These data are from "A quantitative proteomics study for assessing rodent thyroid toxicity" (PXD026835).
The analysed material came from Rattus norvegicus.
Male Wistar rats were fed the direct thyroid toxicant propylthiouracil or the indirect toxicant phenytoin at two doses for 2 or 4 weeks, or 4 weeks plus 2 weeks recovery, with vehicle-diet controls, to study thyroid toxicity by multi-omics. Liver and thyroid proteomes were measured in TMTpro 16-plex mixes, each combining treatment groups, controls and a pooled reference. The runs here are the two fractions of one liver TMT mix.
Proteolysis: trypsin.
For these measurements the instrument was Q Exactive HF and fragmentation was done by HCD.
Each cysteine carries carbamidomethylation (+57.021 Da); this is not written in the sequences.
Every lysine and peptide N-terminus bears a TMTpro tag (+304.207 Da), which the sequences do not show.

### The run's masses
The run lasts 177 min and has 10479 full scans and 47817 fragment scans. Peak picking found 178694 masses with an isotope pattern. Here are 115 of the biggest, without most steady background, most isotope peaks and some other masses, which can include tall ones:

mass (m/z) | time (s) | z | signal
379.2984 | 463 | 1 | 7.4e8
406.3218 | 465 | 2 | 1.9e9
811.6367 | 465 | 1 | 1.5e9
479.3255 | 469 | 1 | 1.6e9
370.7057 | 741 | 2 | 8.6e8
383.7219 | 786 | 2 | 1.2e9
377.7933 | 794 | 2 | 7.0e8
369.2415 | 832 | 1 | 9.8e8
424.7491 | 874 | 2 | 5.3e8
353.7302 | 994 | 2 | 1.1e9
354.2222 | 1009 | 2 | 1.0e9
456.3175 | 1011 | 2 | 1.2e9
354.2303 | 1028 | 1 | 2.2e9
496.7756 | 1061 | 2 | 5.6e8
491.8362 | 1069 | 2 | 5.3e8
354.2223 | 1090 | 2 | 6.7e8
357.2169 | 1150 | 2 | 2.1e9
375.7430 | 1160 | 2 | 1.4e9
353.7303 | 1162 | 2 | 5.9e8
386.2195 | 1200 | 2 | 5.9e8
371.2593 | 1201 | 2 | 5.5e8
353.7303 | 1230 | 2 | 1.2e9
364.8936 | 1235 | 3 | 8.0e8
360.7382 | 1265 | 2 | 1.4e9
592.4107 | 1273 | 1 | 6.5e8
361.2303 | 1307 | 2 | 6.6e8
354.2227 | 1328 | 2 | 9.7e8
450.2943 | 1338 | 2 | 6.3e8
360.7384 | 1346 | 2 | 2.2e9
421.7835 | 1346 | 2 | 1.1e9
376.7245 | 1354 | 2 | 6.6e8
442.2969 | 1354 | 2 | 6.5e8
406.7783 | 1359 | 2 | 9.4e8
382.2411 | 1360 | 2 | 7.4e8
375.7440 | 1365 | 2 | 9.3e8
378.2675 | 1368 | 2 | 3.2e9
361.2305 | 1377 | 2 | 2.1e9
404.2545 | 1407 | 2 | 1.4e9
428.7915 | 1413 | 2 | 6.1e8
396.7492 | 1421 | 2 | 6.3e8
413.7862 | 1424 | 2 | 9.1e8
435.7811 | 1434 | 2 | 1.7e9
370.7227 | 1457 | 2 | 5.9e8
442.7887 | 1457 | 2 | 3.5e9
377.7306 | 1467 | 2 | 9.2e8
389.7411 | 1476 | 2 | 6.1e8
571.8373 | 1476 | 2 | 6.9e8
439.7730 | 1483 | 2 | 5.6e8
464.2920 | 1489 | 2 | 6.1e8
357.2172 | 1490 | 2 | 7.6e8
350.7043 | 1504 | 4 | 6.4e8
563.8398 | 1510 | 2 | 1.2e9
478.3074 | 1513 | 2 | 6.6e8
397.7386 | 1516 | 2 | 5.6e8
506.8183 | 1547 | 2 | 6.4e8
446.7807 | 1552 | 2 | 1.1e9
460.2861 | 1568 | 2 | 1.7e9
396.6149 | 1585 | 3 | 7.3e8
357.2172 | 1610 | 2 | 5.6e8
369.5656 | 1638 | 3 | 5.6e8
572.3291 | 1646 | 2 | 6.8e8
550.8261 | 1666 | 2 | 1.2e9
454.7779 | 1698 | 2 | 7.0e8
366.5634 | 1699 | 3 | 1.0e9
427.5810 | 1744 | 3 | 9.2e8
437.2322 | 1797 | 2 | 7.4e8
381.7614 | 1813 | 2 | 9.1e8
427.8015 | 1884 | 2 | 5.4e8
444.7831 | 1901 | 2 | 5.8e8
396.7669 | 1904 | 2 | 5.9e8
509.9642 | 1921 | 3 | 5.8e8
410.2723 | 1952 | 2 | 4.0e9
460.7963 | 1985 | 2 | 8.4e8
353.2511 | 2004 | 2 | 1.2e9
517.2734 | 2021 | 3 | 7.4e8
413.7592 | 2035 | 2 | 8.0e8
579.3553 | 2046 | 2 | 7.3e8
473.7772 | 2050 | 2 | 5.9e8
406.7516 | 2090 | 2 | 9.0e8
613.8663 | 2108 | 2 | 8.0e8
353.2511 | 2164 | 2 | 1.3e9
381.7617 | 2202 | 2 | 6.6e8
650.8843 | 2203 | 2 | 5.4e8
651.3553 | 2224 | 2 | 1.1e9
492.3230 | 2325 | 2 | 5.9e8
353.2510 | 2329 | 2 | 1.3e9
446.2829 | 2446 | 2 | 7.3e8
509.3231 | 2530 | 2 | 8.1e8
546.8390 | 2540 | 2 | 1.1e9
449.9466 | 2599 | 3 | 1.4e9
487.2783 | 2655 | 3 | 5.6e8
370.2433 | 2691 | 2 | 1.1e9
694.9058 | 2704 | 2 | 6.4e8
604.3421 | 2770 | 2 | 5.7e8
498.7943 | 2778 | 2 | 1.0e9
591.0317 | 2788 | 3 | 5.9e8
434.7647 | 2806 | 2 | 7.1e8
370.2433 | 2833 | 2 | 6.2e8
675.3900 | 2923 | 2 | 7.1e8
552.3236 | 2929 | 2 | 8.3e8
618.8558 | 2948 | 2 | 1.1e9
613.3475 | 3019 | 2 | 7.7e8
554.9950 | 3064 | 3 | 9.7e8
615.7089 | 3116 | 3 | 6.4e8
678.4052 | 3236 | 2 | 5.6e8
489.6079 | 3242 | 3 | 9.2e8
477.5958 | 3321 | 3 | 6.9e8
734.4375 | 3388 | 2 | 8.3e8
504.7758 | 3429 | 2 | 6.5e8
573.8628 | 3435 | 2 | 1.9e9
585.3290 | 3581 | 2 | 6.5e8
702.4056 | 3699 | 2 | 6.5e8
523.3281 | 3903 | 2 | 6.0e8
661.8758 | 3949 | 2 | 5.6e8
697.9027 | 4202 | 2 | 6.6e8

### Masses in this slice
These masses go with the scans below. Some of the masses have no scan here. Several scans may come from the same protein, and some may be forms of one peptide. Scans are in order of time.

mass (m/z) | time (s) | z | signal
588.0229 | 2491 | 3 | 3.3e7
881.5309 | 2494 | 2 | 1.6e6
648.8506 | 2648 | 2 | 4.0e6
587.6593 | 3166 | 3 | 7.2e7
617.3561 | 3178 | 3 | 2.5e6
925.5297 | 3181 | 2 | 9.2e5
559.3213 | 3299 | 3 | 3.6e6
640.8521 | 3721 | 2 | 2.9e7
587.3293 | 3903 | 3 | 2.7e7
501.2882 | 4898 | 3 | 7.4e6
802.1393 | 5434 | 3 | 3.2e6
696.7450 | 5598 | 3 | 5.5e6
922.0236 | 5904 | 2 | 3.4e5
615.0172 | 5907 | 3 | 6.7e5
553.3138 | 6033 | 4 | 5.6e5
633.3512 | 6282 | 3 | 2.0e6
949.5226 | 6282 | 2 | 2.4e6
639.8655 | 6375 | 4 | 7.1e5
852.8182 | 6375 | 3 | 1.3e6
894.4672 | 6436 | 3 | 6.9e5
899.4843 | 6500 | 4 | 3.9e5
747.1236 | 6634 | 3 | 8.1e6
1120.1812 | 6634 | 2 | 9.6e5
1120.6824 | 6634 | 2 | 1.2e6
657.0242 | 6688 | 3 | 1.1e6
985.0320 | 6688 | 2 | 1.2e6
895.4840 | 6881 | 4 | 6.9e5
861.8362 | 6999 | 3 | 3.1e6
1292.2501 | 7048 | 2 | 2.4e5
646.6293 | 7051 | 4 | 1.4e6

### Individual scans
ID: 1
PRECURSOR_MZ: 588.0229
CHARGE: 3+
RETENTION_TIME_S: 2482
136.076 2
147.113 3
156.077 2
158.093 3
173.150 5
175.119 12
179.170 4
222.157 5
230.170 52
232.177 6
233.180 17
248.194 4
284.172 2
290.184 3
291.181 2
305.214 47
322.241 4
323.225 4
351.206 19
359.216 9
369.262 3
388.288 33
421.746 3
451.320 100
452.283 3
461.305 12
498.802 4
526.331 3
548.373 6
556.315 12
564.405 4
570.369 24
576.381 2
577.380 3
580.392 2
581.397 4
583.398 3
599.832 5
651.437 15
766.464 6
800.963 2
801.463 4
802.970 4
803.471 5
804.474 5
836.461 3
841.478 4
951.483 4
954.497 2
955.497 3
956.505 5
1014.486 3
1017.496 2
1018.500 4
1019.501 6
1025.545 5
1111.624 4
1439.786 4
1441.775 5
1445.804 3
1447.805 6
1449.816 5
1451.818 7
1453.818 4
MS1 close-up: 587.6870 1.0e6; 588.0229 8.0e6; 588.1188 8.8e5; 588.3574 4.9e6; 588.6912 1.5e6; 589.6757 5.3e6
Annotated peaks: y(1) = 451.320; y(2) = 564.405; y(3) = 651.437; y(4) = 766.464; y(7) = 1025.545; b(1)(2+) = 369.262; b(4)(2+) = 498.802; b(5) = 1111.624; b(5)(2+) = 556.315; b(6)(2+) = 599.832; whole tag = 305.214
Proposed sequence: KGSDDSIK - 99%
Protein: Liver carboxylesterase 1F (Ces1f, Q64573)

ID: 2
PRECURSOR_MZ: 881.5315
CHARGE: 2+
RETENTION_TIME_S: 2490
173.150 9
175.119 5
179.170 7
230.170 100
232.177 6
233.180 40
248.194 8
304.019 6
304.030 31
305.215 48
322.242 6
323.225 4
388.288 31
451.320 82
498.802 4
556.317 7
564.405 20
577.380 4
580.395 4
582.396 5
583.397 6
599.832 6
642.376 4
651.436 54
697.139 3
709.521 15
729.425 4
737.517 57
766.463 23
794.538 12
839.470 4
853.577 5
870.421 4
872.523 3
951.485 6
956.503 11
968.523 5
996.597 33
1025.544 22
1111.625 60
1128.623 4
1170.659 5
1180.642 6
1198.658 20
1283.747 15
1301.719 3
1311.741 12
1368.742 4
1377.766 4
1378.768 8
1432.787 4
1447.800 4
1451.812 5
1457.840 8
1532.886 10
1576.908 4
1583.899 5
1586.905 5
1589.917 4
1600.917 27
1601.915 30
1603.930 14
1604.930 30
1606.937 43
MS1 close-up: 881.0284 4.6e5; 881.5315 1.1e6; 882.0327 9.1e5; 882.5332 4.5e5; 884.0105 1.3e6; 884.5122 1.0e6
The same neutral mass as scan 1, in a different charge state and at about the same time. Shared peaks include that scan's b(5), b(5)(2+), b(6)(2+), y(1), y(2), y(3), y(4) and y(7).
Annotated peaks: y(1) = 451.320; y(2) = 564.405; y(3) = 651.436; y(4) = 766.463; y(6) = 968.523; y(7) = 1025.544; b(1) = 737.517; b(2) = 794.538; b(4) = 996.597; b(4)(2+) = 498.802; b(5) = 1111.625; b(5)(2+) = 556.317; b(6) = 1198.658; b(6)(2+) = 599.832; b(7) = 1311.741; b(6)-H2O = 1180.642; a(1) = 709.521; a(3) = 853.577; a(6) = 1170.659; a(7) = 1283.747; p-H2O(2+) = 872.523; whole tag = 305.215
Proposed sequence: KGSDDSIK - 99%
Protein: Liver carboxylesterase 1F (Ces1f, Q64573)

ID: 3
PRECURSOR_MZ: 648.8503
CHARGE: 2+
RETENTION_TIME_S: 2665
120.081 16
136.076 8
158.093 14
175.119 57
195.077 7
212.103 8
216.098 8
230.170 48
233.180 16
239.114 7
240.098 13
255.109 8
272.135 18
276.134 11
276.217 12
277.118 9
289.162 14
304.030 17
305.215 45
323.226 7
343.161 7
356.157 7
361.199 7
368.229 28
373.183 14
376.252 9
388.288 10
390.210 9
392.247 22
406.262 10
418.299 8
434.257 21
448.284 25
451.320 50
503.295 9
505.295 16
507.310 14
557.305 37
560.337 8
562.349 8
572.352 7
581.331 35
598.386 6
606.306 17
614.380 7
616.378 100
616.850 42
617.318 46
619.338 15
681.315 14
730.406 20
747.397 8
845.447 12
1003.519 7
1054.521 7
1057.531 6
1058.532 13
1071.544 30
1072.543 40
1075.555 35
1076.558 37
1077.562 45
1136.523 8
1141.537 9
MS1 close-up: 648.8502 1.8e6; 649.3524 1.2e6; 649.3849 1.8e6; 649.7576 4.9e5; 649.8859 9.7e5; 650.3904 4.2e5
Annotated peaks: y(1) = 175.119; y(2) = 289.162; y(3) = 390.210; y(4) = 503.295; y(5) = 616.378; y(7) = 845.447; b(3) = 681.315; y(1)-NH3 = 158.093; y(2)-NH3 = 272.135; y(3)-NH3 = 373.183; b(3)-CH4SO = 617.318; b(4)-CH4SO = 730.406; p-CH4SO(2+) = 616.850; internal-NDL = 343.161; whole tag = 305.215
Proposed sequence: M[Oxidation]NDLLTNR - 99%
Protein: Liver carboxylesterase 1F (Ces1f, Q64573) (or a close relative)

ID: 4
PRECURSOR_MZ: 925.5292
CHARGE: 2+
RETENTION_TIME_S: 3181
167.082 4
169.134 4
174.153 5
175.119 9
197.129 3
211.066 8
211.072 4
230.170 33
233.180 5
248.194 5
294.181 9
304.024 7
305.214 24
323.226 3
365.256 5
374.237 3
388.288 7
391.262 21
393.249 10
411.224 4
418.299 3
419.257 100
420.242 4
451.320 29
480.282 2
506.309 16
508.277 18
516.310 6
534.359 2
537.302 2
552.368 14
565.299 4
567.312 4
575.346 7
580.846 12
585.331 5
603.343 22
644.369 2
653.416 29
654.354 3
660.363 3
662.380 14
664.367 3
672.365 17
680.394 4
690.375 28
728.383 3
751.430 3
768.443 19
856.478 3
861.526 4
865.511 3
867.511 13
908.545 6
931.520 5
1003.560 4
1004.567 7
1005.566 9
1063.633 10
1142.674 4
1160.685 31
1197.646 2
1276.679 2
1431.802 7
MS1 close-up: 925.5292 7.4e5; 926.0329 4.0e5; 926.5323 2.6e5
Annotated peaks: y(1) = 451.320; y(2) = 552.368; y(3) = 653.416; y(4) = 768.443; y(5) = 867.511; y(7) = 1063.633; y(8) = 1160.685; y(8)(2+) = 580.846; y(11) = 1431.802; b(1) = 419.257; b(2) = 516.310; b(3) = 603.343; b(4) = 690.375; b(9) = 1197.646; y(2)-H2O = 534.359; y(8)-H2O = 1142.674; b(3)-H2O = 585.331; b(4)-H2O = 672.365; a(1) = 391.262; a(3) = 575.346; a(4) = 662.380; internal-PV-CO = 169.134; internal-PV = 197.129; internal-PPV = 294.181; internal-PPVV = 393.249; internal-PVVD = 411.224; internal-PPVVD = 508.277; internal-PSSPPV = 565.299; whole tag = 305.214
Proposed sequence: NPSSPPVVDTTK - 99%
Protein: Liver carboxylesterase 1F (Ces1f, Q64573)

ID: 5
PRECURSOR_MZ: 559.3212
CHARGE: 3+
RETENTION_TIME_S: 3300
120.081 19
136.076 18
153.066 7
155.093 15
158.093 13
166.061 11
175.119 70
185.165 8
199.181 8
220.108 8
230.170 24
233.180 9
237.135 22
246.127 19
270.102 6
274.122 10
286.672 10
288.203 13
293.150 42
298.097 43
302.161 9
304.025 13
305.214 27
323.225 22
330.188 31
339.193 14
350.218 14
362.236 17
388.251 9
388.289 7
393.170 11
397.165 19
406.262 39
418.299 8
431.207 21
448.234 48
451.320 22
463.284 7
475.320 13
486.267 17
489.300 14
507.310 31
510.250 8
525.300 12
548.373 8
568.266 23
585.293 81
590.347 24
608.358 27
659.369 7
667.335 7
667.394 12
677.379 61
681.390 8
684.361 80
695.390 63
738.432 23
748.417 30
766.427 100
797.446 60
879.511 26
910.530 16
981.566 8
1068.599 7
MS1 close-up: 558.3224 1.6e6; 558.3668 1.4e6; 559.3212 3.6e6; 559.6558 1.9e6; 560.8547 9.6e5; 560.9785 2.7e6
Annotated peaks: y(1) = 175.119; y(2) = 288.203; y(3) = 448.234; y(4) = 585.293; y(4)(2+) = 293.150; y(5) = 684.361; y(6) = 797.446; y(7) = 910.530; y(8) = 981.566; y(9) = 1068.599; b(1) = 406.262; b(2) = 507.310; b(3) = 608.358; b(4) = 695.390; b(5) = 766.427; b(6) = 879.511; y(1)-NH3 = 158.093; y(3)-NH3 = 431.207; y(4)-NH3 = 568.266; y(5)-NH3 = 667.335; b(2)-H2O = 489.300; b(3)-H2O = 590.347; b(4)-H2O = 677.379; b(5)-H2O = 748.417; a(4) = 667.394; a(5) = 738.432; internal-VH = 237.135; internal-CL-CO = 246.127; internal-HC-CO = 270.102; internal-CL = 274.122; internal-HC = 298.097; internal-IVH = 350.218; internal-VHC = 397.165; internal-IVHC = 510.250; whole tag = 305.214
Proposed sequence: TTTSAIIVHCLR - 99%
Protein: Liver carboxylesterase 1F (Ces1f, Q64573) (or a close relative)

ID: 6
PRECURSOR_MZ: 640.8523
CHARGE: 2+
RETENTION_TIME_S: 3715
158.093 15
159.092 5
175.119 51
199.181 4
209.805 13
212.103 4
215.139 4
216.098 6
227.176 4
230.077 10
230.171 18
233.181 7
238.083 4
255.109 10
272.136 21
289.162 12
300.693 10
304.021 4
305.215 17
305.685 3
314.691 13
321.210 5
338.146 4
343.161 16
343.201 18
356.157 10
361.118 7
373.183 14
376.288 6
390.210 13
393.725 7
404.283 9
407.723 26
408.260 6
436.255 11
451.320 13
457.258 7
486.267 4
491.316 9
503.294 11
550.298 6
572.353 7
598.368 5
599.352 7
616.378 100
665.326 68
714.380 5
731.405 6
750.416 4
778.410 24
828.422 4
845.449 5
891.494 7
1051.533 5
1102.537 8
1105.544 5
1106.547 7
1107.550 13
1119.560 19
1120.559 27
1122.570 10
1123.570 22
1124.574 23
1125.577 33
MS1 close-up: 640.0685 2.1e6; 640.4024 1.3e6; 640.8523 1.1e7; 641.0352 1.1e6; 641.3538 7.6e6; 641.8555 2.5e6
Relative to scan 3, this peptide measures about 16.00 Da lighter. Recurring here: scan 3's y(1), y(2), y(3), y(4), y(5) and y(7). Moved by the same mass: scan 3's b(3) to 665.326.
Annotated peaks: y(1) = 175.119; y(2) = 289.162; y(3) = 390.210; y(4) = 503.294; y(5) = 616.378; y(6) = 731.405; y(7) = 845.449; b(1) = 436.255; b(2) = 550.298; b(3) = 665.326; b(4) = 778.410; b(5) = 891.494; y(1)-NH3 = 158.093; y(2)-NH3 = 272.136; y(3)-NH3 = 373.183; y(4)-NH3 = 486.267; y(5)-H2O = 598.368; y(5)-NH3 = 599.352; y(6)-NH3 = 714.380; y(7)-NH3 = 828.422; a(1) = 408.260; a(4) = 750.416; internal-LL-CO = 199.181; internal-LT = 215.139; internal-TN = 216.098; internal-LL = 227.176; internal-ND = 230.077; internal-NDL = 343.161; whole tag = 305.215
Proposed sequence: MNDLLTNR - 99%
Protein: Liver carboxylesterase 1F (Ces1f, Q64573) (or a close relative)

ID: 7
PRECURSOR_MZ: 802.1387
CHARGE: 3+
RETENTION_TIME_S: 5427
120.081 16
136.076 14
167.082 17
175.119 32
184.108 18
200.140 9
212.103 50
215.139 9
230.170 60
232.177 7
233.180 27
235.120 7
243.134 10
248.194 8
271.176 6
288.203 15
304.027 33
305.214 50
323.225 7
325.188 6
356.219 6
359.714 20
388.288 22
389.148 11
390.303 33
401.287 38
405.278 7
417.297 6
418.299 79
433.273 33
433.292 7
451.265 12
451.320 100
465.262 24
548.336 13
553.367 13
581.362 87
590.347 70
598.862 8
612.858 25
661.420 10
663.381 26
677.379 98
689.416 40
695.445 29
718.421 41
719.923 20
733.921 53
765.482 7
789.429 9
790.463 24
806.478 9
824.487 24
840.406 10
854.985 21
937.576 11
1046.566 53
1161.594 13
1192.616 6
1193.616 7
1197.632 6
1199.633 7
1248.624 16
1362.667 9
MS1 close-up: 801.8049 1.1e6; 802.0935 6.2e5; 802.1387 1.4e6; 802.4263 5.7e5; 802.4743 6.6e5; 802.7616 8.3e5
Annotated peaks: y(1) = 451.320; y(3) = 695.445; y(4) = 824.487; y(5) = 937.576; y(7)(2+) = 590.347; b(1) = 433.273; b(2)(2+) = 433.292; b(4)(2+) = 548.336; b(5)(2+) = 612.858; b(6)(2+) = 677.379; b(7)(2+) = 733.921; b(8)(2+) = 790.463; b(9)(2+) = 854.985; y(4)-H2O = 806.478; a(1) = 405.278; internal-ELL = 356.219; whole tag = 305.214
Proposed sequence: QKTEEELLEIMK selected as M+1 - 99%
Protein: Liver carboxylesterase 1F (Ces1f, Q64573)

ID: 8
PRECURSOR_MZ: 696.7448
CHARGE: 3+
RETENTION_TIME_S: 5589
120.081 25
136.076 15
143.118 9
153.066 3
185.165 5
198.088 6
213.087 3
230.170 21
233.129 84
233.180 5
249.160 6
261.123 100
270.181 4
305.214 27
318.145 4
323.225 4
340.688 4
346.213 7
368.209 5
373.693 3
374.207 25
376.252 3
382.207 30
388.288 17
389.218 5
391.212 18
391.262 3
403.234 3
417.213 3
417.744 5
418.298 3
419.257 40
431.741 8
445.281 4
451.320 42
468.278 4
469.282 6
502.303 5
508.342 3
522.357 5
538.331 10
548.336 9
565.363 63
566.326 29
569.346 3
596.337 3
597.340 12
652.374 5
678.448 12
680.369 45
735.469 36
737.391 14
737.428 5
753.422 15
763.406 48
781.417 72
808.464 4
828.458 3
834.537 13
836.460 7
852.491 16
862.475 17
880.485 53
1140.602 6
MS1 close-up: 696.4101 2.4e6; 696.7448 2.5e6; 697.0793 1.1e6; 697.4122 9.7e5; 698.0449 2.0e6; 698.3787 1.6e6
Annotated peaks: y(1) = 451.320; y(2) = 565.363; y(3) = 678.448; y(4) = 735.469; y(5) = 834.537; b(1) = 419.257; b(2) = 566.326; b(3) = 680.369; b(4) = 781.417; b(5) = 880.485; b(7) = 1140.602; y(2)-NH3 = 548.336; b(4)-H2O = 763.406; b(5)-H2O = 862.475; a(1) = 391.262; a(2) = 538.331; a(3) = 652.374; a(4) = 753.422; a(5) = 852.491; internal-PY-CO = 233.129; internal-PY = 261.123; internal-IVG = 270.181; internal-PYI = 374.207; immonium F = 120.081; immonium Y = 136.076; whole tag = 305.214
Proposed sequence: NFNTVPYIVGINK selected as M+1 - 99%
Protein: Liver carboxylesterase 1F (Ces1f, Q64573) (or a close relative)

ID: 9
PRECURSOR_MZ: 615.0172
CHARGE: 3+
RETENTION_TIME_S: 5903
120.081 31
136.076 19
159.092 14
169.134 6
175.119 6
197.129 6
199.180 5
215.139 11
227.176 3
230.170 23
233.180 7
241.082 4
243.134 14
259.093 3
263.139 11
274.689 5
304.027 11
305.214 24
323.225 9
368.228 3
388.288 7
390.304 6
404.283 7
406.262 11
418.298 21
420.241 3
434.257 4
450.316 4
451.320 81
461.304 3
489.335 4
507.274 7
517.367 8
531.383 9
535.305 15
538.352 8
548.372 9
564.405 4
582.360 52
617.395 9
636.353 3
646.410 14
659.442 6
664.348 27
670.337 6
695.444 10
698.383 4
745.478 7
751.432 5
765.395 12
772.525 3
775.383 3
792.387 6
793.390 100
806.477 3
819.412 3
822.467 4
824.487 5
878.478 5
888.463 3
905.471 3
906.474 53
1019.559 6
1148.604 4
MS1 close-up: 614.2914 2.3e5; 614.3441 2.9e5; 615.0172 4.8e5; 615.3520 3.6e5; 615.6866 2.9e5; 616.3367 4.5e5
Annotated peaks: y(1) = 451.320; y(2) = 582.360; y(3) = 695.444; y(4) = 824.487; b(1) = 406.262; b(2) = 535.305; b(3) = 664.348; b(4) = 793.390; b(5) = 906.474; b(6) = 1019.559; b(7) = 1148.604; y(4)-H2O = 806.477; b(4)-H2O = 775.383; b(5)-H2O = 888.463; a(3) = 636.353; a(4) = 765.395; a(5) = 878.478; internal-LL-CO = 199.180; internal-EL-CO = 215.139; internal-LL = 227.176; internal-EE-H2O = 241.082; internal-EL = 243.134; internal-EE = 259.093; whole tag = 305.214
Proposed sequence: TEEELLEIMK - 99%
Protein: Liver carboxylesterase 1F (Ces1f, Q64573)

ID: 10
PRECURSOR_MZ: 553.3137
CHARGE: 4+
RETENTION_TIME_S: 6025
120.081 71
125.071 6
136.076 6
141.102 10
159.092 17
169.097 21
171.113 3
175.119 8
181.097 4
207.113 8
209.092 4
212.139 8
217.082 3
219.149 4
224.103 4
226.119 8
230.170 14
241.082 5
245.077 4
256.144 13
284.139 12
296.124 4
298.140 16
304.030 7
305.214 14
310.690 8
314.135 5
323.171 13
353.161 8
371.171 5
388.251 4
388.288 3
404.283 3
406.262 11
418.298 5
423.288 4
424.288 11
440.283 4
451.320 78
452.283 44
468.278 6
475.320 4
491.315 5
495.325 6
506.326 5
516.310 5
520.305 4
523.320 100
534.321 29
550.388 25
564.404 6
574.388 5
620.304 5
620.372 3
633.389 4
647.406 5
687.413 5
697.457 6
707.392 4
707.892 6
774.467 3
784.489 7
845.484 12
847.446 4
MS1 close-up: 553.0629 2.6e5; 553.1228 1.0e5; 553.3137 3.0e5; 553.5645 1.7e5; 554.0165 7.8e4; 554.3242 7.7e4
Annotated peaks: y(1) = 451.320; y(2) = 550.388; y(3) = 697.457; y(4) = 784.489; b(1) = 452.283; b(2) = 523.320; b(3) = 620.372; b(5) = 845.484; a(1) = 424.288; a(2) = 495.325; internal-AP-CO = 141.102; internal-AP = 169.097; internal-PQ = 226.119; internal-PW-CO = 256.144; internal-PW = 284.139; internal-PAE = 298.140; internal-PPQ = 323.171; internal-PWS-H2O = 353.161; internal-PWS = 371.171; internal-PPQPAE = 620.304; immonium F = 120.081; immonium W = 159.092; whole tag = 305.214
Proposed sequence: FAPPQPAEPWSFVK selected as M+1 - 99%
Protein: Liver carboxylesterase 1F (Ces1f, Q64573) (or a close relative)

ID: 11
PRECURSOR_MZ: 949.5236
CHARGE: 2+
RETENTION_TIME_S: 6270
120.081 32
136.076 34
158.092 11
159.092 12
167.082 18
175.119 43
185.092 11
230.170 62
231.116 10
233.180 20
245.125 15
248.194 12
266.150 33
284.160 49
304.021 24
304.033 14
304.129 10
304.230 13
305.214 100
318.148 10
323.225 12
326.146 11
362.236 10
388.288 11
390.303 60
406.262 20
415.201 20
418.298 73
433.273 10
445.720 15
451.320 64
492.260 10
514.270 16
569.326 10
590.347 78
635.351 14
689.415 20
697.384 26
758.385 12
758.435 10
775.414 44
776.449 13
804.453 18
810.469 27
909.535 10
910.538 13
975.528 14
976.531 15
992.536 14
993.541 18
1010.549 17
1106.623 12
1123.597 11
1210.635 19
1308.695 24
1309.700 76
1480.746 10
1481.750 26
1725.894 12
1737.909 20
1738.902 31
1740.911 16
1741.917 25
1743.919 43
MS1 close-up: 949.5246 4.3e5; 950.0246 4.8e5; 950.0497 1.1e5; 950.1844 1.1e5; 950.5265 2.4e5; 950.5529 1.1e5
Annotated peaks: y(1) = 175.119; y(4) = 492.260; y(7) = 775.414; y(9) = 975.528; y(12) = 1308.695; y(14) = 1480.746; b(1) = 418.298; b(3) = 590.347; b(4) = 689.415; b(5) = 776.449; b(7) = 1010.549; y(1)-NH3 = 158.092; y(2)-NH3 = 245.125; y(7)-NH3 = 758.385; b(5)-H2O = 758.435; b(7)-H2O = 992.536; a(1) = 390.303; internal-PSV-H2O = 266.150; internal-PSV = 284.160; internal-SVM = 318.148; internal-PSVM = 415.201; internal-PSVMV = 514.270; immonium F = 120.081; whole tag = 305.214; y(9) 13C = 976.531
Proposed sequence: IGDVSFSIPSVMVSR - 99%
Protein: Liver carboxylesterase 1F (Ces1f, Q64573)

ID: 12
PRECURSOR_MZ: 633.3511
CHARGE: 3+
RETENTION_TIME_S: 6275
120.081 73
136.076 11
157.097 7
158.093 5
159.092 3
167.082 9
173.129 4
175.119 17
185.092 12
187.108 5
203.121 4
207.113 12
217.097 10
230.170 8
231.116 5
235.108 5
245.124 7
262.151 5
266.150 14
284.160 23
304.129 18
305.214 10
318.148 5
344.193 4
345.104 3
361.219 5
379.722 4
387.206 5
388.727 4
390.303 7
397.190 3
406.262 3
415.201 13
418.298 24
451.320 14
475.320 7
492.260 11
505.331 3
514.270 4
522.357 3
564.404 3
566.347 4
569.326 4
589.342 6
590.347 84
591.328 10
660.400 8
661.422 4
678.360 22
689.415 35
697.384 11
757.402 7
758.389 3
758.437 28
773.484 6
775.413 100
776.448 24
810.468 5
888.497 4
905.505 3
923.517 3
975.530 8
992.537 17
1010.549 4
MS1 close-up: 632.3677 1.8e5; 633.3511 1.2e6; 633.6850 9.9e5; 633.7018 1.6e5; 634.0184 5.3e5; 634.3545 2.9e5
Same neutral mass as scan 11, at another charge and at about the same time. Recurring here: scan 11's b(3), b(4), b(5), b(7), y(1), y(4), y(7) and y(9).
Annotated peaks: y(1) = 175.119; y(2) = 262.151; y(3) = 361.219; y(4) = 492.260; y(5) = 591.328; y(6) = 678.360; y(7) = 775.413; y(8) = 888.497; y(9) = 975.530; b(1) = 418.298; b(2) = 475.320; b(3) = 590.347; b(4) = 689.415; b(5) = 776.448; b(6) = 923.517; b(7) = 1010.549; y(1)-NH3 = 158.093; y(2)-NH3 = 245.124; y(3)-NH3 = 344.193; y(7)-H2O = 757.402; y(7)-NH3 = 758.389; b(5)-H2O = 758.437; b(6)-H2O = 905.505; b(7)-H2O = 992.537; a(1) = 390.303; a(4) = 661.422; internal-PS-CO = 157.097; internal-PS-H2O = 167.082; internal-PS = 185.092; internal-VS = 187.108; internal-VM-CO = 203.121; internal-SF-CO = 207.113; internal-SF-H2O = 217.097; internal-VM = 231.116; internal-SF = 235.108; internal-PSV-H2O = 266.150; internal-PSV = 284.160; internal-SVM = 318.148; internal-PSVM = 415.201; internal-PSVMV = 514.270; immonium F = 120.081; whole tag = 305.214
Proposed sequence: IGDVSFSIPSVMVSR - 99%
Protein: Liver carboxylesterase 1F (Ces1f, Q64573)

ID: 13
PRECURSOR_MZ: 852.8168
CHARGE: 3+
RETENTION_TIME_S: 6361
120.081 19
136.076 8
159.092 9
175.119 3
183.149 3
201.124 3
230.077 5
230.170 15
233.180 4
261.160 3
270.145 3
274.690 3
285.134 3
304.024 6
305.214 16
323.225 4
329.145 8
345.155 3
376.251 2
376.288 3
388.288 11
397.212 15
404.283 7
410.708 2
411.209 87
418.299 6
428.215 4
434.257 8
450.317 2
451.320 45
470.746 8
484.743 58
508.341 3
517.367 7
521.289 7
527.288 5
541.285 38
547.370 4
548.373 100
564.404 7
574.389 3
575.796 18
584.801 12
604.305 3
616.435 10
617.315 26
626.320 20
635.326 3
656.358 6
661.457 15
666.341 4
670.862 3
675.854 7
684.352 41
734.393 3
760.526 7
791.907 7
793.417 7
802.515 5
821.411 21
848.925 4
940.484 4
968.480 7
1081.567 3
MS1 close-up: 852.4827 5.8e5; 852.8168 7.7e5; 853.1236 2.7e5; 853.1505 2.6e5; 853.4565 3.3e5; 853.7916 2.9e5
Annotated peaks: y(1) = 451.320; y(2) = 548.373; y(2)(2+) = 274.690; y(3) = 661.457; y(4) = 760.526; b(1) = 434.257; b(2) = 521.289; b(3) = 684.352; b(4) = 821.411; b(4)(2+) = 411.209; b(5) = 968.480; b(5)(2+) = 484.743; b(6) = 1081.567; b(6)(2+) = 541.285; b(7)(2+) = 584.801; b(8)(2+) = 635.326; b(10)(2+) = 734.393; b(11)(2+) = 791.907; b(12)(2+) = 848.925; b(3)-H2O = 666.341; b(7)-H2O(2+) = 575.796; b(8)-H2O(2+) = 626.320; b(9)-H2O(2+) = 675.854; a(3) = 656.358; a(4) = 793.417; a(5) = 940.484; internal-LS = 201.124; internal-DN = 230.077; internal-FL = 261.160; internal-HF = 285.134; internal-VDN = 329.145; internal-VVDN = 428.215; immonium F = 120.081; immonium Y = 136.076; whole tag = 305.214
Proposed sequence: ESYHFLSTVVDNVVLPK selected as M+1 - 99%
Protein: Liver carboxylesterase 1F (Ces1f, Q64573)

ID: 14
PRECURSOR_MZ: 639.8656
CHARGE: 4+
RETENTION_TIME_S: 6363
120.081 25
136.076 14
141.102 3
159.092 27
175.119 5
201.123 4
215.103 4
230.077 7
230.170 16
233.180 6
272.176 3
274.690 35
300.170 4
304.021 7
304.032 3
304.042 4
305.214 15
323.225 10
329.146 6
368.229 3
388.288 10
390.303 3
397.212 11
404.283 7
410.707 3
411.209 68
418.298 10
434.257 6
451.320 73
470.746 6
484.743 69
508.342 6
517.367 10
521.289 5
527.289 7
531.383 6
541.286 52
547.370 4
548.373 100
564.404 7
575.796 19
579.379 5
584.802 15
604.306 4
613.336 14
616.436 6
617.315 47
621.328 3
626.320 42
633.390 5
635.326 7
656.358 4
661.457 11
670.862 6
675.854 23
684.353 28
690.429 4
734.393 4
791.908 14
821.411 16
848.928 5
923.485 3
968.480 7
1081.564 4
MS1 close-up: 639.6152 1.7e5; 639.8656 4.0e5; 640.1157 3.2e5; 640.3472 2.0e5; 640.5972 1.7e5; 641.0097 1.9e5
Annotated peaks: y(1) = 451.320; y(2) = 548.373; y(2)(2+) = 274.690; y(3) = 661.457; b(1) = 434.257; b(2) = 521.289; b(3) = 684.353; b(4) = 821.411; b(4)(2+) = 411.209; b(5) = 968.480; b(5)(2+) = 484.743; b(6) = 1081.564; b(6)(2+) = 541.286; b(7)(2+) = 584.802; b(8)(2+) = 635.326; b(10)(2+) = 734.393; b(11)(2+) = 791.908; b(12)(2+) = 848.928; b(7)-H2O(2+) = 575.796; b(8)-H2O(2+) = 626.320; b(9)-H2O(2+) = 675.854; a(3) = 656.358; internal-LS = 201.123; internal-VD = 215.103; internal-DN = 230.077; internal-VDN = 329.146; immonium F = 120.081; immonium Y = 136.076; whole tag = 305.214
Proposed sequence: ESYHFLSTVVDNVVLPK selected as M+1 - 99%
Protein: Liver carboxylesterase 1F (Ces1f, Q64573)

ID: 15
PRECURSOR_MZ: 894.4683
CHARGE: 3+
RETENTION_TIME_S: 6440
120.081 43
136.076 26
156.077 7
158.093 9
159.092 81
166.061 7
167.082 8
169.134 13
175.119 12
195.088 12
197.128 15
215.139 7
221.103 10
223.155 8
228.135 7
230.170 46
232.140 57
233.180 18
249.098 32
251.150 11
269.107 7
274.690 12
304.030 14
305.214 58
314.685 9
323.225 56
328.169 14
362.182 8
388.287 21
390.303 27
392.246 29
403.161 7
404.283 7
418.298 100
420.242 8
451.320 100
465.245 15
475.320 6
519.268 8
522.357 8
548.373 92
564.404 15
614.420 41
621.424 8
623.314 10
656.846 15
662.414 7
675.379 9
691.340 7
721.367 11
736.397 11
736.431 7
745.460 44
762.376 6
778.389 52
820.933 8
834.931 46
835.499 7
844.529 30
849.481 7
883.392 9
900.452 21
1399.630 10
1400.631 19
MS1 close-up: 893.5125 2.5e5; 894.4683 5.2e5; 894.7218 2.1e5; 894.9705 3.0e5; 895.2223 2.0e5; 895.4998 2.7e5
Annotated peaks: y(1) = 175.119; y(2) = 232.140; y(9) = 883.392; y(15) = 1399.630; b(1) = 418.298; b(3) = 614.420; b(4) = 745.460; b(5) = 844.529; y(1)-NH3 = 158.093; a(1) = 390.303; internal-LGG = 228.135; internal-PVM = 328.169; immonium Y = 136.076; immonium W = 159.092; whole tag = 305.214; y(15) 13C = 1400.631
Proposed sequence: LPVMVWIHGGGMTLGGASTYDGR selected as M+2 - 85%
Protein: Liver carboxylesterase 1F (Ces1f, Q64573)

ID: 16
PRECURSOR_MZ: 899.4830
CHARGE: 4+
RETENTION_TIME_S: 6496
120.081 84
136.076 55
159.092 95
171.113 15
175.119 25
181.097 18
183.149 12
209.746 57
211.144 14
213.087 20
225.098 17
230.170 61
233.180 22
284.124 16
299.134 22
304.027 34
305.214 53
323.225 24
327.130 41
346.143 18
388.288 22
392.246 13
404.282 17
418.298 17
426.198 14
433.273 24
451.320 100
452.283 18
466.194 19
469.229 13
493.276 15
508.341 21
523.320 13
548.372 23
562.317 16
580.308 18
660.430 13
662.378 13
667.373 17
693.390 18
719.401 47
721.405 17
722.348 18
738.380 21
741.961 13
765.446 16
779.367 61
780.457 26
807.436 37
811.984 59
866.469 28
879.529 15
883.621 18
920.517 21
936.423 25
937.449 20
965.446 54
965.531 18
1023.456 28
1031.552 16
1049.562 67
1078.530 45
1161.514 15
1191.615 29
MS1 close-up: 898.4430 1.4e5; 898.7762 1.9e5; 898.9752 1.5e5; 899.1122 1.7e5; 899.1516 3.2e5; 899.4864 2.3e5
Annotated peaks: y(1) = 451.320; y(2) = 883.621; y(9)(2+) = 811.984; b(1) = 433.273; b(2) = 562.317; b(3) = 722.348; b(4) = 779.367; b(5) = 965.446; b(6) = 1078.530; b(7) = 1191.615; a(5) = 937.449; internal-PAD = 284.124; immonium F = 120.081; immonium W = 159.092; whole tag = 305.214
Proposed sequence: QECGWLLPTMM[Oxidation]GFVPADVELDKK selected as M+2 - 45%; QECGWLLPTM[Oxidation]MGFVPADVELDKK selected as M+2 - 40%
Protein: Liver carboxylesterase 1F (Ces1f, Q64573)

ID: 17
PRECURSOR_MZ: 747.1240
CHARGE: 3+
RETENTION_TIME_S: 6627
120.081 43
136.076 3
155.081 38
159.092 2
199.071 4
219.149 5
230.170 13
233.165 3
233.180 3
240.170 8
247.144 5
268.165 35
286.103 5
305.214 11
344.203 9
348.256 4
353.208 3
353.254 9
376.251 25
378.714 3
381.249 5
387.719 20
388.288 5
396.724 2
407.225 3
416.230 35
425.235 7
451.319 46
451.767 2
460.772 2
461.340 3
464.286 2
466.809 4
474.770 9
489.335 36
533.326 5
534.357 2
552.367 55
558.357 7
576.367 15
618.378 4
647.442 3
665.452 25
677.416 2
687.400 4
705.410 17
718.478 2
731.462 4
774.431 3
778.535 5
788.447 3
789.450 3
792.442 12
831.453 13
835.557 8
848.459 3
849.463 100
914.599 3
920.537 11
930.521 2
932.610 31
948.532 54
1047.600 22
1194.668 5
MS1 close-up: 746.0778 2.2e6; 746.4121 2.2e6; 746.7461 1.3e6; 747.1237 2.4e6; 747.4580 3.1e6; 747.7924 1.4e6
Annotated peaks: y(1) = 451.319; y(2) = 552.367; y(3) = 665.452; y(4) = 778.535; y(5) = 835.557; y(6) = 932.610; y(6)(2+) = 466.809; b(1) = 376.251; b(2) = 489.335; b(3) = 576.367; b(4) = 705.410; b(5) = 792.442; b(6) = 849.463; b(7) = 948.532; b(8) = 1047.600; b(9) = 1194.668; y(2)-H2O = 534.357; y(3)-H2O = 647.442; y(6)-H2O = 914.599; b(3)-H2O = 558.357; b(4)-H2O = 687.400; b(5)-H2O = 774.431; b(6)-H2O = 831.453; b(7)-H2O = 930.521; a(1) = 348.256; a(2) = 461.340; a(4) = 677.416; a(7) = 920.537; internal-PG = 155.081; internal-VF-CO = 219.149; internal-VF = 247.144; internal-LPG = 268.165; internal-LPGL = 381.249; immonium F = 120.081; whole tag = 305.214
Proposed sequence: AISESGVVFLPGLLTK - 99%
Protein: Liver carboxylesterase 1F (Ces1f, Q64573)

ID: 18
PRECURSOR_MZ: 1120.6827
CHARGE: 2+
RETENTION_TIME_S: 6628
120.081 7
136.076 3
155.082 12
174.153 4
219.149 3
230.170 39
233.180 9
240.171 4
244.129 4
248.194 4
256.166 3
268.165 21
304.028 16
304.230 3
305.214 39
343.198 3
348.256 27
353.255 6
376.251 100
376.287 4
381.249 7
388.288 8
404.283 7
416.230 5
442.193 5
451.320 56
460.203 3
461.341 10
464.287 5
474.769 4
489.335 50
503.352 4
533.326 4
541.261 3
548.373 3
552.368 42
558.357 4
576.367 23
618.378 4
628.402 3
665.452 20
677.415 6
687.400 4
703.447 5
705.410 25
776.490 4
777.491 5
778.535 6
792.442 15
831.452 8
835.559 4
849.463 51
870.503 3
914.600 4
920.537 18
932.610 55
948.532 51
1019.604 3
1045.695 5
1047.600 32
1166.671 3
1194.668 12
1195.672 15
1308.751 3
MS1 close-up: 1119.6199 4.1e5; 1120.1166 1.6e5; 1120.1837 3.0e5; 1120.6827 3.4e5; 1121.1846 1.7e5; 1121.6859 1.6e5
Annotated peaks: y(1) = 451.320; y(2) = 552.368; y(3) = 665.452; y(4) = 778.535; y(5) = 835.559; y(6) = 932.610; y(7) = 1045.695; b(1) = 376.251; b(2) = 489.335; b(3) = 576.367; b(4) = 705.410; b(5) = 792.442; b(6) = 849.463; b(7) = 948.532; b(8) = 1047.600; b(9) = 1194.668; y(6)-H2O = 914.600; b(3)-H2O = 558.357; b(4)-H2O = 687.400; b(6)-H2O = 831.452; a(1) = 348.256; a(2) = 461.341; a(3) = 548.373; a(4) = 677.415; a(7) = 920.537; a(8) = 1019.604; a(9) = 1166.671; internal-PG = 155.082; internal-SGV = 244.129; internal-GVV = 256.166; internal-LPG = 268.165; internal-SGVV = 343.198; internal-LPGL = 381.249; immonium F = 120.081; whole tag = 305.214; b(9) 13C = 1195.672
Proposed sequence: AISESGVVFLPGLLTK selected as M+1 - 99%
Protein: Liver carboxylesterase 1F (Ces1f, Q64573)

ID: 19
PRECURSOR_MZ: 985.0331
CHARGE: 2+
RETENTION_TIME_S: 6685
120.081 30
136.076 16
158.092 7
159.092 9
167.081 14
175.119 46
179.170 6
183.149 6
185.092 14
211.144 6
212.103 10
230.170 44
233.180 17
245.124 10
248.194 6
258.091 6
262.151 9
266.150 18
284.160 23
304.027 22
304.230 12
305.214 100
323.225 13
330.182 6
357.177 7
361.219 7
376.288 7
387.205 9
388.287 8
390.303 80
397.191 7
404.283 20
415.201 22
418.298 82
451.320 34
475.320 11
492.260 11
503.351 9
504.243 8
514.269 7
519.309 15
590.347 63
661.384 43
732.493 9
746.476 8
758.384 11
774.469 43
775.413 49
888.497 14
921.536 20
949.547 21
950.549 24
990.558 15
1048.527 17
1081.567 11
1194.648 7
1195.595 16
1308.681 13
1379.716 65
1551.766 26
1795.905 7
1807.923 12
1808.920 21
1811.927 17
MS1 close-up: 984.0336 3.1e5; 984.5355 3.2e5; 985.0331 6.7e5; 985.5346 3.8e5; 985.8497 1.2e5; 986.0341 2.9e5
Annotated peaks: y(1) = 175.119; y(2) = 262.151; y(3) = 361.219; y(4) = 492.260; y(7) = 775.413; y(8) = 888.497; y(9) = 1048.527; y(10) = 1195.595; y(11) = 1308.681; y(12) = 1379.716; y(14) = 1551.766; b(1) = 418.298; b(2) = 475.320; b(3) = 590.347; b(4) = 661.384; b(5) = 774.469; b(6) = 921.536; b(7) = 1081.567; b(8) = 1194.648; y(1)-NH3 = 158.092; y(2)-NH3 = 245.124; y(7)-NH3 = 758.384; a(1) = 390.303; a(5) = 746.476; internal-PS-H2O = 167.081; internal-IP-CO = 183.149; internal-PS = 185.092; internal-IP = 211.144; internal-PSV-H2O = 266.150; internal-PSV = 284.160; internal-VMV = 330.182; internal-GDAL = 357.177; internal-PSVM = 415.201; internal-PSVMV = 514.269; immonium F = 120.081; whole tag = 305.214
Proposed sequence: IGDALFCIPSVMVSR - 99%
Protein: a variant or close relative of Liver carboxylesterase 1F (Ces1f, Q64573)

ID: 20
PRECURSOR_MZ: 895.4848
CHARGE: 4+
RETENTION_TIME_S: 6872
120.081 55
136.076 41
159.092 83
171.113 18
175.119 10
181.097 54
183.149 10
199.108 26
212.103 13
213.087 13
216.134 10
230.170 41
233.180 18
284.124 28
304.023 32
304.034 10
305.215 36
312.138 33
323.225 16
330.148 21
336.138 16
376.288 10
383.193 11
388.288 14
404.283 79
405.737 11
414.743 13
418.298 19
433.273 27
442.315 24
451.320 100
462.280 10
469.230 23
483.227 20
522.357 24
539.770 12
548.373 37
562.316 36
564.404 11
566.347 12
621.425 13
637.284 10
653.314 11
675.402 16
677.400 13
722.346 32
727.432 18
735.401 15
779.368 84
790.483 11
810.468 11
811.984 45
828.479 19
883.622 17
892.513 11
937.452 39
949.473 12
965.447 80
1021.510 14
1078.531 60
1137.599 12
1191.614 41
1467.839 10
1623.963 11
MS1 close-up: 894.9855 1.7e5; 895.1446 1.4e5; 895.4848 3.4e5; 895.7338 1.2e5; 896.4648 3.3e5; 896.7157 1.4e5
Annotated peaks: y(1) = 451.320; y(2) = 883.622; y(2)(2+) = 442.315; y(9)(2+) = 811.984; b(1) = 433.273; b(2) = 562.316; b(3) = 722.346; b(4) = 779.368; b(5) = 965.447; b(6) = 1078.531; b(7) = 1191.614; a(5) = 937.452; internal-PT-CO = 171.113; internal-PT-H2O = 181.097; internal-PT = 199.108; internal-PAD = 284.124; internal-PTM-H2O = 312.138; internal-PTM = 330.148; internal-MGF = 336.138; internal-VPAD = 383.193; immonium F = 120.081; immonium W = 159.092; whole tag = 305.215
Proposed sequence: QECGWLLPTMMGFVPADVELDKK selected as M+2 - 90%
Protein: Liver carboxylesterase 1F (Ces1f, Q64573)

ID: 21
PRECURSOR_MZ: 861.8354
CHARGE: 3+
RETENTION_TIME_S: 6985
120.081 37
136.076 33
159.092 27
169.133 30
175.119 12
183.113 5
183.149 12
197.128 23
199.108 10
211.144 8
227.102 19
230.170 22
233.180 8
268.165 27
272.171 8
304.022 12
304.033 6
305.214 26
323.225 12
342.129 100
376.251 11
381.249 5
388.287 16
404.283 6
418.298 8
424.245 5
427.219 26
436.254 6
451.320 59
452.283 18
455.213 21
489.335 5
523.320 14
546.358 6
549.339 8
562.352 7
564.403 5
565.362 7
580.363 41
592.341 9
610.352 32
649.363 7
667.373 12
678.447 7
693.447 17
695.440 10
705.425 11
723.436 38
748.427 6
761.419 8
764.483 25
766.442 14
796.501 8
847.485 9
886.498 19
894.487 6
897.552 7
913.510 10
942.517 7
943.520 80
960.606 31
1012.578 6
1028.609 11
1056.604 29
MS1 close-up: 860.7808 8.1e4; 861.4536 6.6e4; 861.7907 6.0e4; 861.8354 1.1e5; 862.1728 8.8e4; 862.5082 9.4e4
Annotated peaks: y(1) = 451.320; y(2) = 580.363; y(3) = 693.447; y(4) = 764.483; y(6) = 960.606; b(1) = 452.283; b(2) = 523.320; b(3) = 610.352; b(4) = 723.436; b(5) = 886.498; b(6) = 943.520; b(7) = 1056.604; y(2)-H2O = 562.352; b(3)-H2O = 592.341; b(4)-H2O = 705.425; a(4) = 695.440; a(7) = 1028.609; internal-PV-CO = 169.133; internal-IP-CO = 183.149; internal-PV = 197.128; internal-PE-CO = 199.108; internal-IP = 211.144; internal-PE = 227.102; internal-GIP = 268.165; internal-PED = 342.129; internal-IPVA = 381.249; internal-IPED = 455.213; immonium F = 120.081; immonium Y = 136.076; whole tag = 305.214
Proposed sequence: FASIYGIPEDIIPVAIEK - 50%; FASLYGIPEDIIPVAIEK - 50%
Protein: Liver carboxylesterase 1F (Ces1f, Q64573) (or a close relative)

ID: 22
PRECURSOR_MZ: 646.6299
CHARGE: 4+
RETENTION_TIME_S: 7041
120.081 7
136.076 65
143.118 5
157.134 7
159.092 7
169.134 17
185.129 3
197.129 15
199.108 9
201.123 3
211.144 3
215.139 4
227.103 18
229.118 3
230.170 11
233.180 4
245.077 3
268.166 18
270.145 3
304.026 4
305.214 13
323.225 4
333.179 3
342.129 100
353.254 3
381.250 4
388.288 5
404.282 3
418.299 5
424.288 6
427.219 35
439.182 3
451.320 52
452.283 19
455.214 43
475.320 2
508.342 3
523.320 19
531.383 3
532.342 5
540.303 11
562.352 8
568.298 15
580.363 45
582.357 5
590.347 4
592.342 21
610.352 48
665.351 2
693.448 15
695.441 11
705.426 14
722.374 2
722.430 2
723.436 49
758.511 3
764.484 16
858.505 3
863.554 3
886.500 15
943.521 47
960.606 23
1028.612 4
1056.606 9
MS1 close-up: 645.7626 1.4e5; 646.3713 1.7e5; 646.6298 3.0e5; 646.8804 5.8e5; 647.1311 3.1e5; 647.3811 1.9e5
Annotated peaks: y(1) = 451.320; y(2) = 580.363; y(3) = 693.448; y(4) = 764.484; y(5) = 863.554; y(6) = 960.606; b(1) = 452.283; b(2) = 523.320; b(3) = 610.352; b(4) = 723.436; b(5) = 886.500; b(6) = 943.521; b(7) = 1056.606; y(2)-H2O = 562.352; b(3)-H2O = 592.342; b(4)-H2O = 705.426; a(1) = 424.288; a(3) = 582.357; a(4) = 695.441; a(5) = 858.505; a(7) = 1028.612; internal-AI-CO = 157.134; internal-PV-CO = 169.134; internal-AI = 185.129; internal-PV = 197.129; internal-PE-CO = 199.108; internal-SI = 201.123; internal-IP = 211.144; internal-PE = 227.103; internal-DI = 229.118; internal-ED = 245.077; internal-GIP = 268.166; internal-PED = 342.129; internal-IPVA = 381.250; internal-IPED = 455.214; internal-PEDII = 568.298; internal-PEDIIP = 665.351; immonium F = 120.081; immonium Y = 136.076; whole tag = 305.214
Proposed sequence: FASIYGIPEDIIPVAIEK - 50%; FASLYGIPEDIIPVAIEK - 50%
Protein: Liver carboxylesterase 1F (Ces1f, Q64573) (or a close relative)

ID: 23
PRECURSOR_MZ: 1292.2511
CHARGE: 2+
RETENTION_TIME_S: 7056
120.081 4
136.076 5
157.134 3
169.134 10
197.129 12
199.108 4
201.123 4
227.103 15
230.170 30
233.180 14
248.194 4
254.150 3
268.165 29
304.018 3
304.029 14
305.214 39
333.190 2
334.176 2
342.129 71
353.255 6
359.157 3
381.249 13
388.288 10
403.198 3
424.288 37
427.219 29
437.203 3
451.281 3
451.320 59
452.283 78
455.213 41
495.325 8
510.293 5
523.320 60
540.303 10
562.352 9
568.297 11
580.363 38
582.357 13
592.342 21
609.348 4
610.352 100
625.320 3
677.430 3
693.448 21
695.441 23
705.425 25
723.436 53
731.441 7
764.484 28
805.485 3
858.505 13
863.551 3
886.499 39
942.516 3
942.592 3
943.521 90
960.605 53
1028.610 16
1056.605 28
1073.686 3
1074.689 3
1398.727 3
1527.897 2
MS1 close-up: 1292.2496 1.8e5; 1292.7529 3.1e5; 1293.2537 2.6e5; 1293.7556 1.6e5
Annotated peaks: y(1) = 451.320; y(2) = 580.363; y(3) = 693.448; y(4) = 764.484; y(5) = 863.551; y(6) = 960.605; y(7) = 1073.686; y(11) = 1527.897; b(1) = 452.283; b(2) = 523.320; b(3) = 610.352; b(4) = 723.436; b(5) = 886.499; b(6) = 943.521; b(7) = 1056.605; y(2)-H2O = 562.352; y(6)-H2O = 942.592; b(3)-H2O = 592.342; b(4)-H2O = 705.425; a(1) = 424.288; a(2) = 495.325; a(3) = 582.357; a(4) = 695.441; a(5) = 858.505; a(7) = 1028.610; internal-PV-CO = 169.134; internal-PV = 197.129; internal-PE-CO = 199.108; internal-SI = 201.123; internal-PE = 227.103; internal-GIP = 268.165; internal-IYG = 334.176; internal-PED = 342.129; internal-IPVA = 381.249; internal-IPED = 455.213; internal-PVAIE = 510.293; internal-PEDII = 568.297; immonium F = 120.081; immonium Y = 136.076; whole tag = 305.214; y(7) 13C = 1074.689
Proposed sequence: FASIYGIPEDIIPVAIEK - 50%; FASLYGIPEDIIPVAIEK - 50%
Protein: Liver carboxylesterase 1F (Ces1f, Q64573) (or a close relative)

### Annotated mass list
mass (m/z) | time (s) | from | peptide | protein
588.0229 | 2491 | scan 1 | KGSDDSIK | Ces1f
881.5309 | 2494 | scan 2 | KGSDDSIK | Ces1f
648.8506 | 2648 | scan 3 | M[Oxidation]NDLLTNR | Ces1f (or a close relative)
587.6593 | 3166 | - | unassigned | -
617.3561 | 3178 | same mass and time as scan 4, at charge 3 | NPSSPPVVDTTK | Ces1f
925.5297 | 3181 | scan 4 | NPSSPPVVDTTK | Ces1f
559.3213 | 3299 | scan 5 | TTTSAIIVHCLR | Ces1f (or a close relative)
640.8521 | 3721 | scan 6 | MNDLLTNR | Ces1f (or a close relative)
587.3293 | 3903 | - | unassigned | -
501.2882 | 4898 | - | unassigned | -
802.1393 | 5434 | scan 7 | QKTEEELLEIMK selected as M+1 | Ces1f
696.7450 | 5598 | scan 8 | NFNTVPYIVGINK selected as M+1 | Ces1f (or a close relative)
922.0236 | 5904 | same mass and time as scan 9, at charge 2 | TEEELLEIMK | Ces1f
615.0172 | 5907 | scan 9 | TEEELLEIMK | Ces1f
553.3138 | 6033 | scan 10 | FAPPQPAEPWSFVK selected as M+1 | Ces1f (or a close relative)
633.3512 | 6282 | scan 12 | IGDVSFSIPSVMVSR | Ces1f
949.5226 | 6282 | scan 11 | IGDVSFSIPSVMVSR | Ces1f
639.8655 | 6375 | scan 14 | ESYHFLSTVVDNVVLPK selected as M+1 | Ces1f
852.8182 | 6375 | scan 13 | ESYHFLSTVVDNVVLPK selected as M+1 | Ces1f
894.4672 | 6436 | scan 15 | LPVMVWIHGGGMTLGGASTYDGR selected as M+2 | Ces1f
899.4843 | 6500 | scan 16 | QECGWLLPTMM[Oxidation]GFVPADVELDKK selected as M+2 (site uncertain) | Ces1f
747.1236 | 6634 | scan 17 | AISESGVVFLPGLLTK | Ces1f
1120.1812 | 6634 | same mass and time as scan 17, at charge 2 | AISESGVVFLPGLLTK | Ces1f
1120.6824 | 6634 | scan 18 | AISESGVVFLPGLLTK selected as M+1 | Ces1f
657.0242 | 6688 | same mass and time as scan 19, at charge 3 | IGDALFCIPSVMVSR | a variant or close relative of Ces1f
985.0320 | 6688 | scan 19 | IGDALFCIPSVMVSR | a variant or close relative of Ces1f
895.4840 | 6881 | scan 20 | QECGWLLPTMMGFVPADVELDKK selected as M+2 | Ces1f
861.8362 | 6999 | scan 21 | FASIYGIPEDIIPVAIEK (I or L uncertain) | Ces1f (or a close relative)
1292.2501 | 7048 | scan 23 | FASIYGIPEDIIPVAIEK (I or L uncertain) | Ces1f (or a close relative)
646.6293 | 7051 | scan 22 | FASIYGIPEDIIPVAIEK (I or L uncertain) | Ces1f (or a close relative)

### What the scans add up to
- Scans 1, 2, 3, 4, 5, 6, 7, 8, 9, 10, 11, 12, 13, 14, 15, 16, 17, 18, 19, 20, 21, 22 and 23: 15 peptides of Liver carboxylesterase 1F (Ces1f, Q64573) or of its close relatives.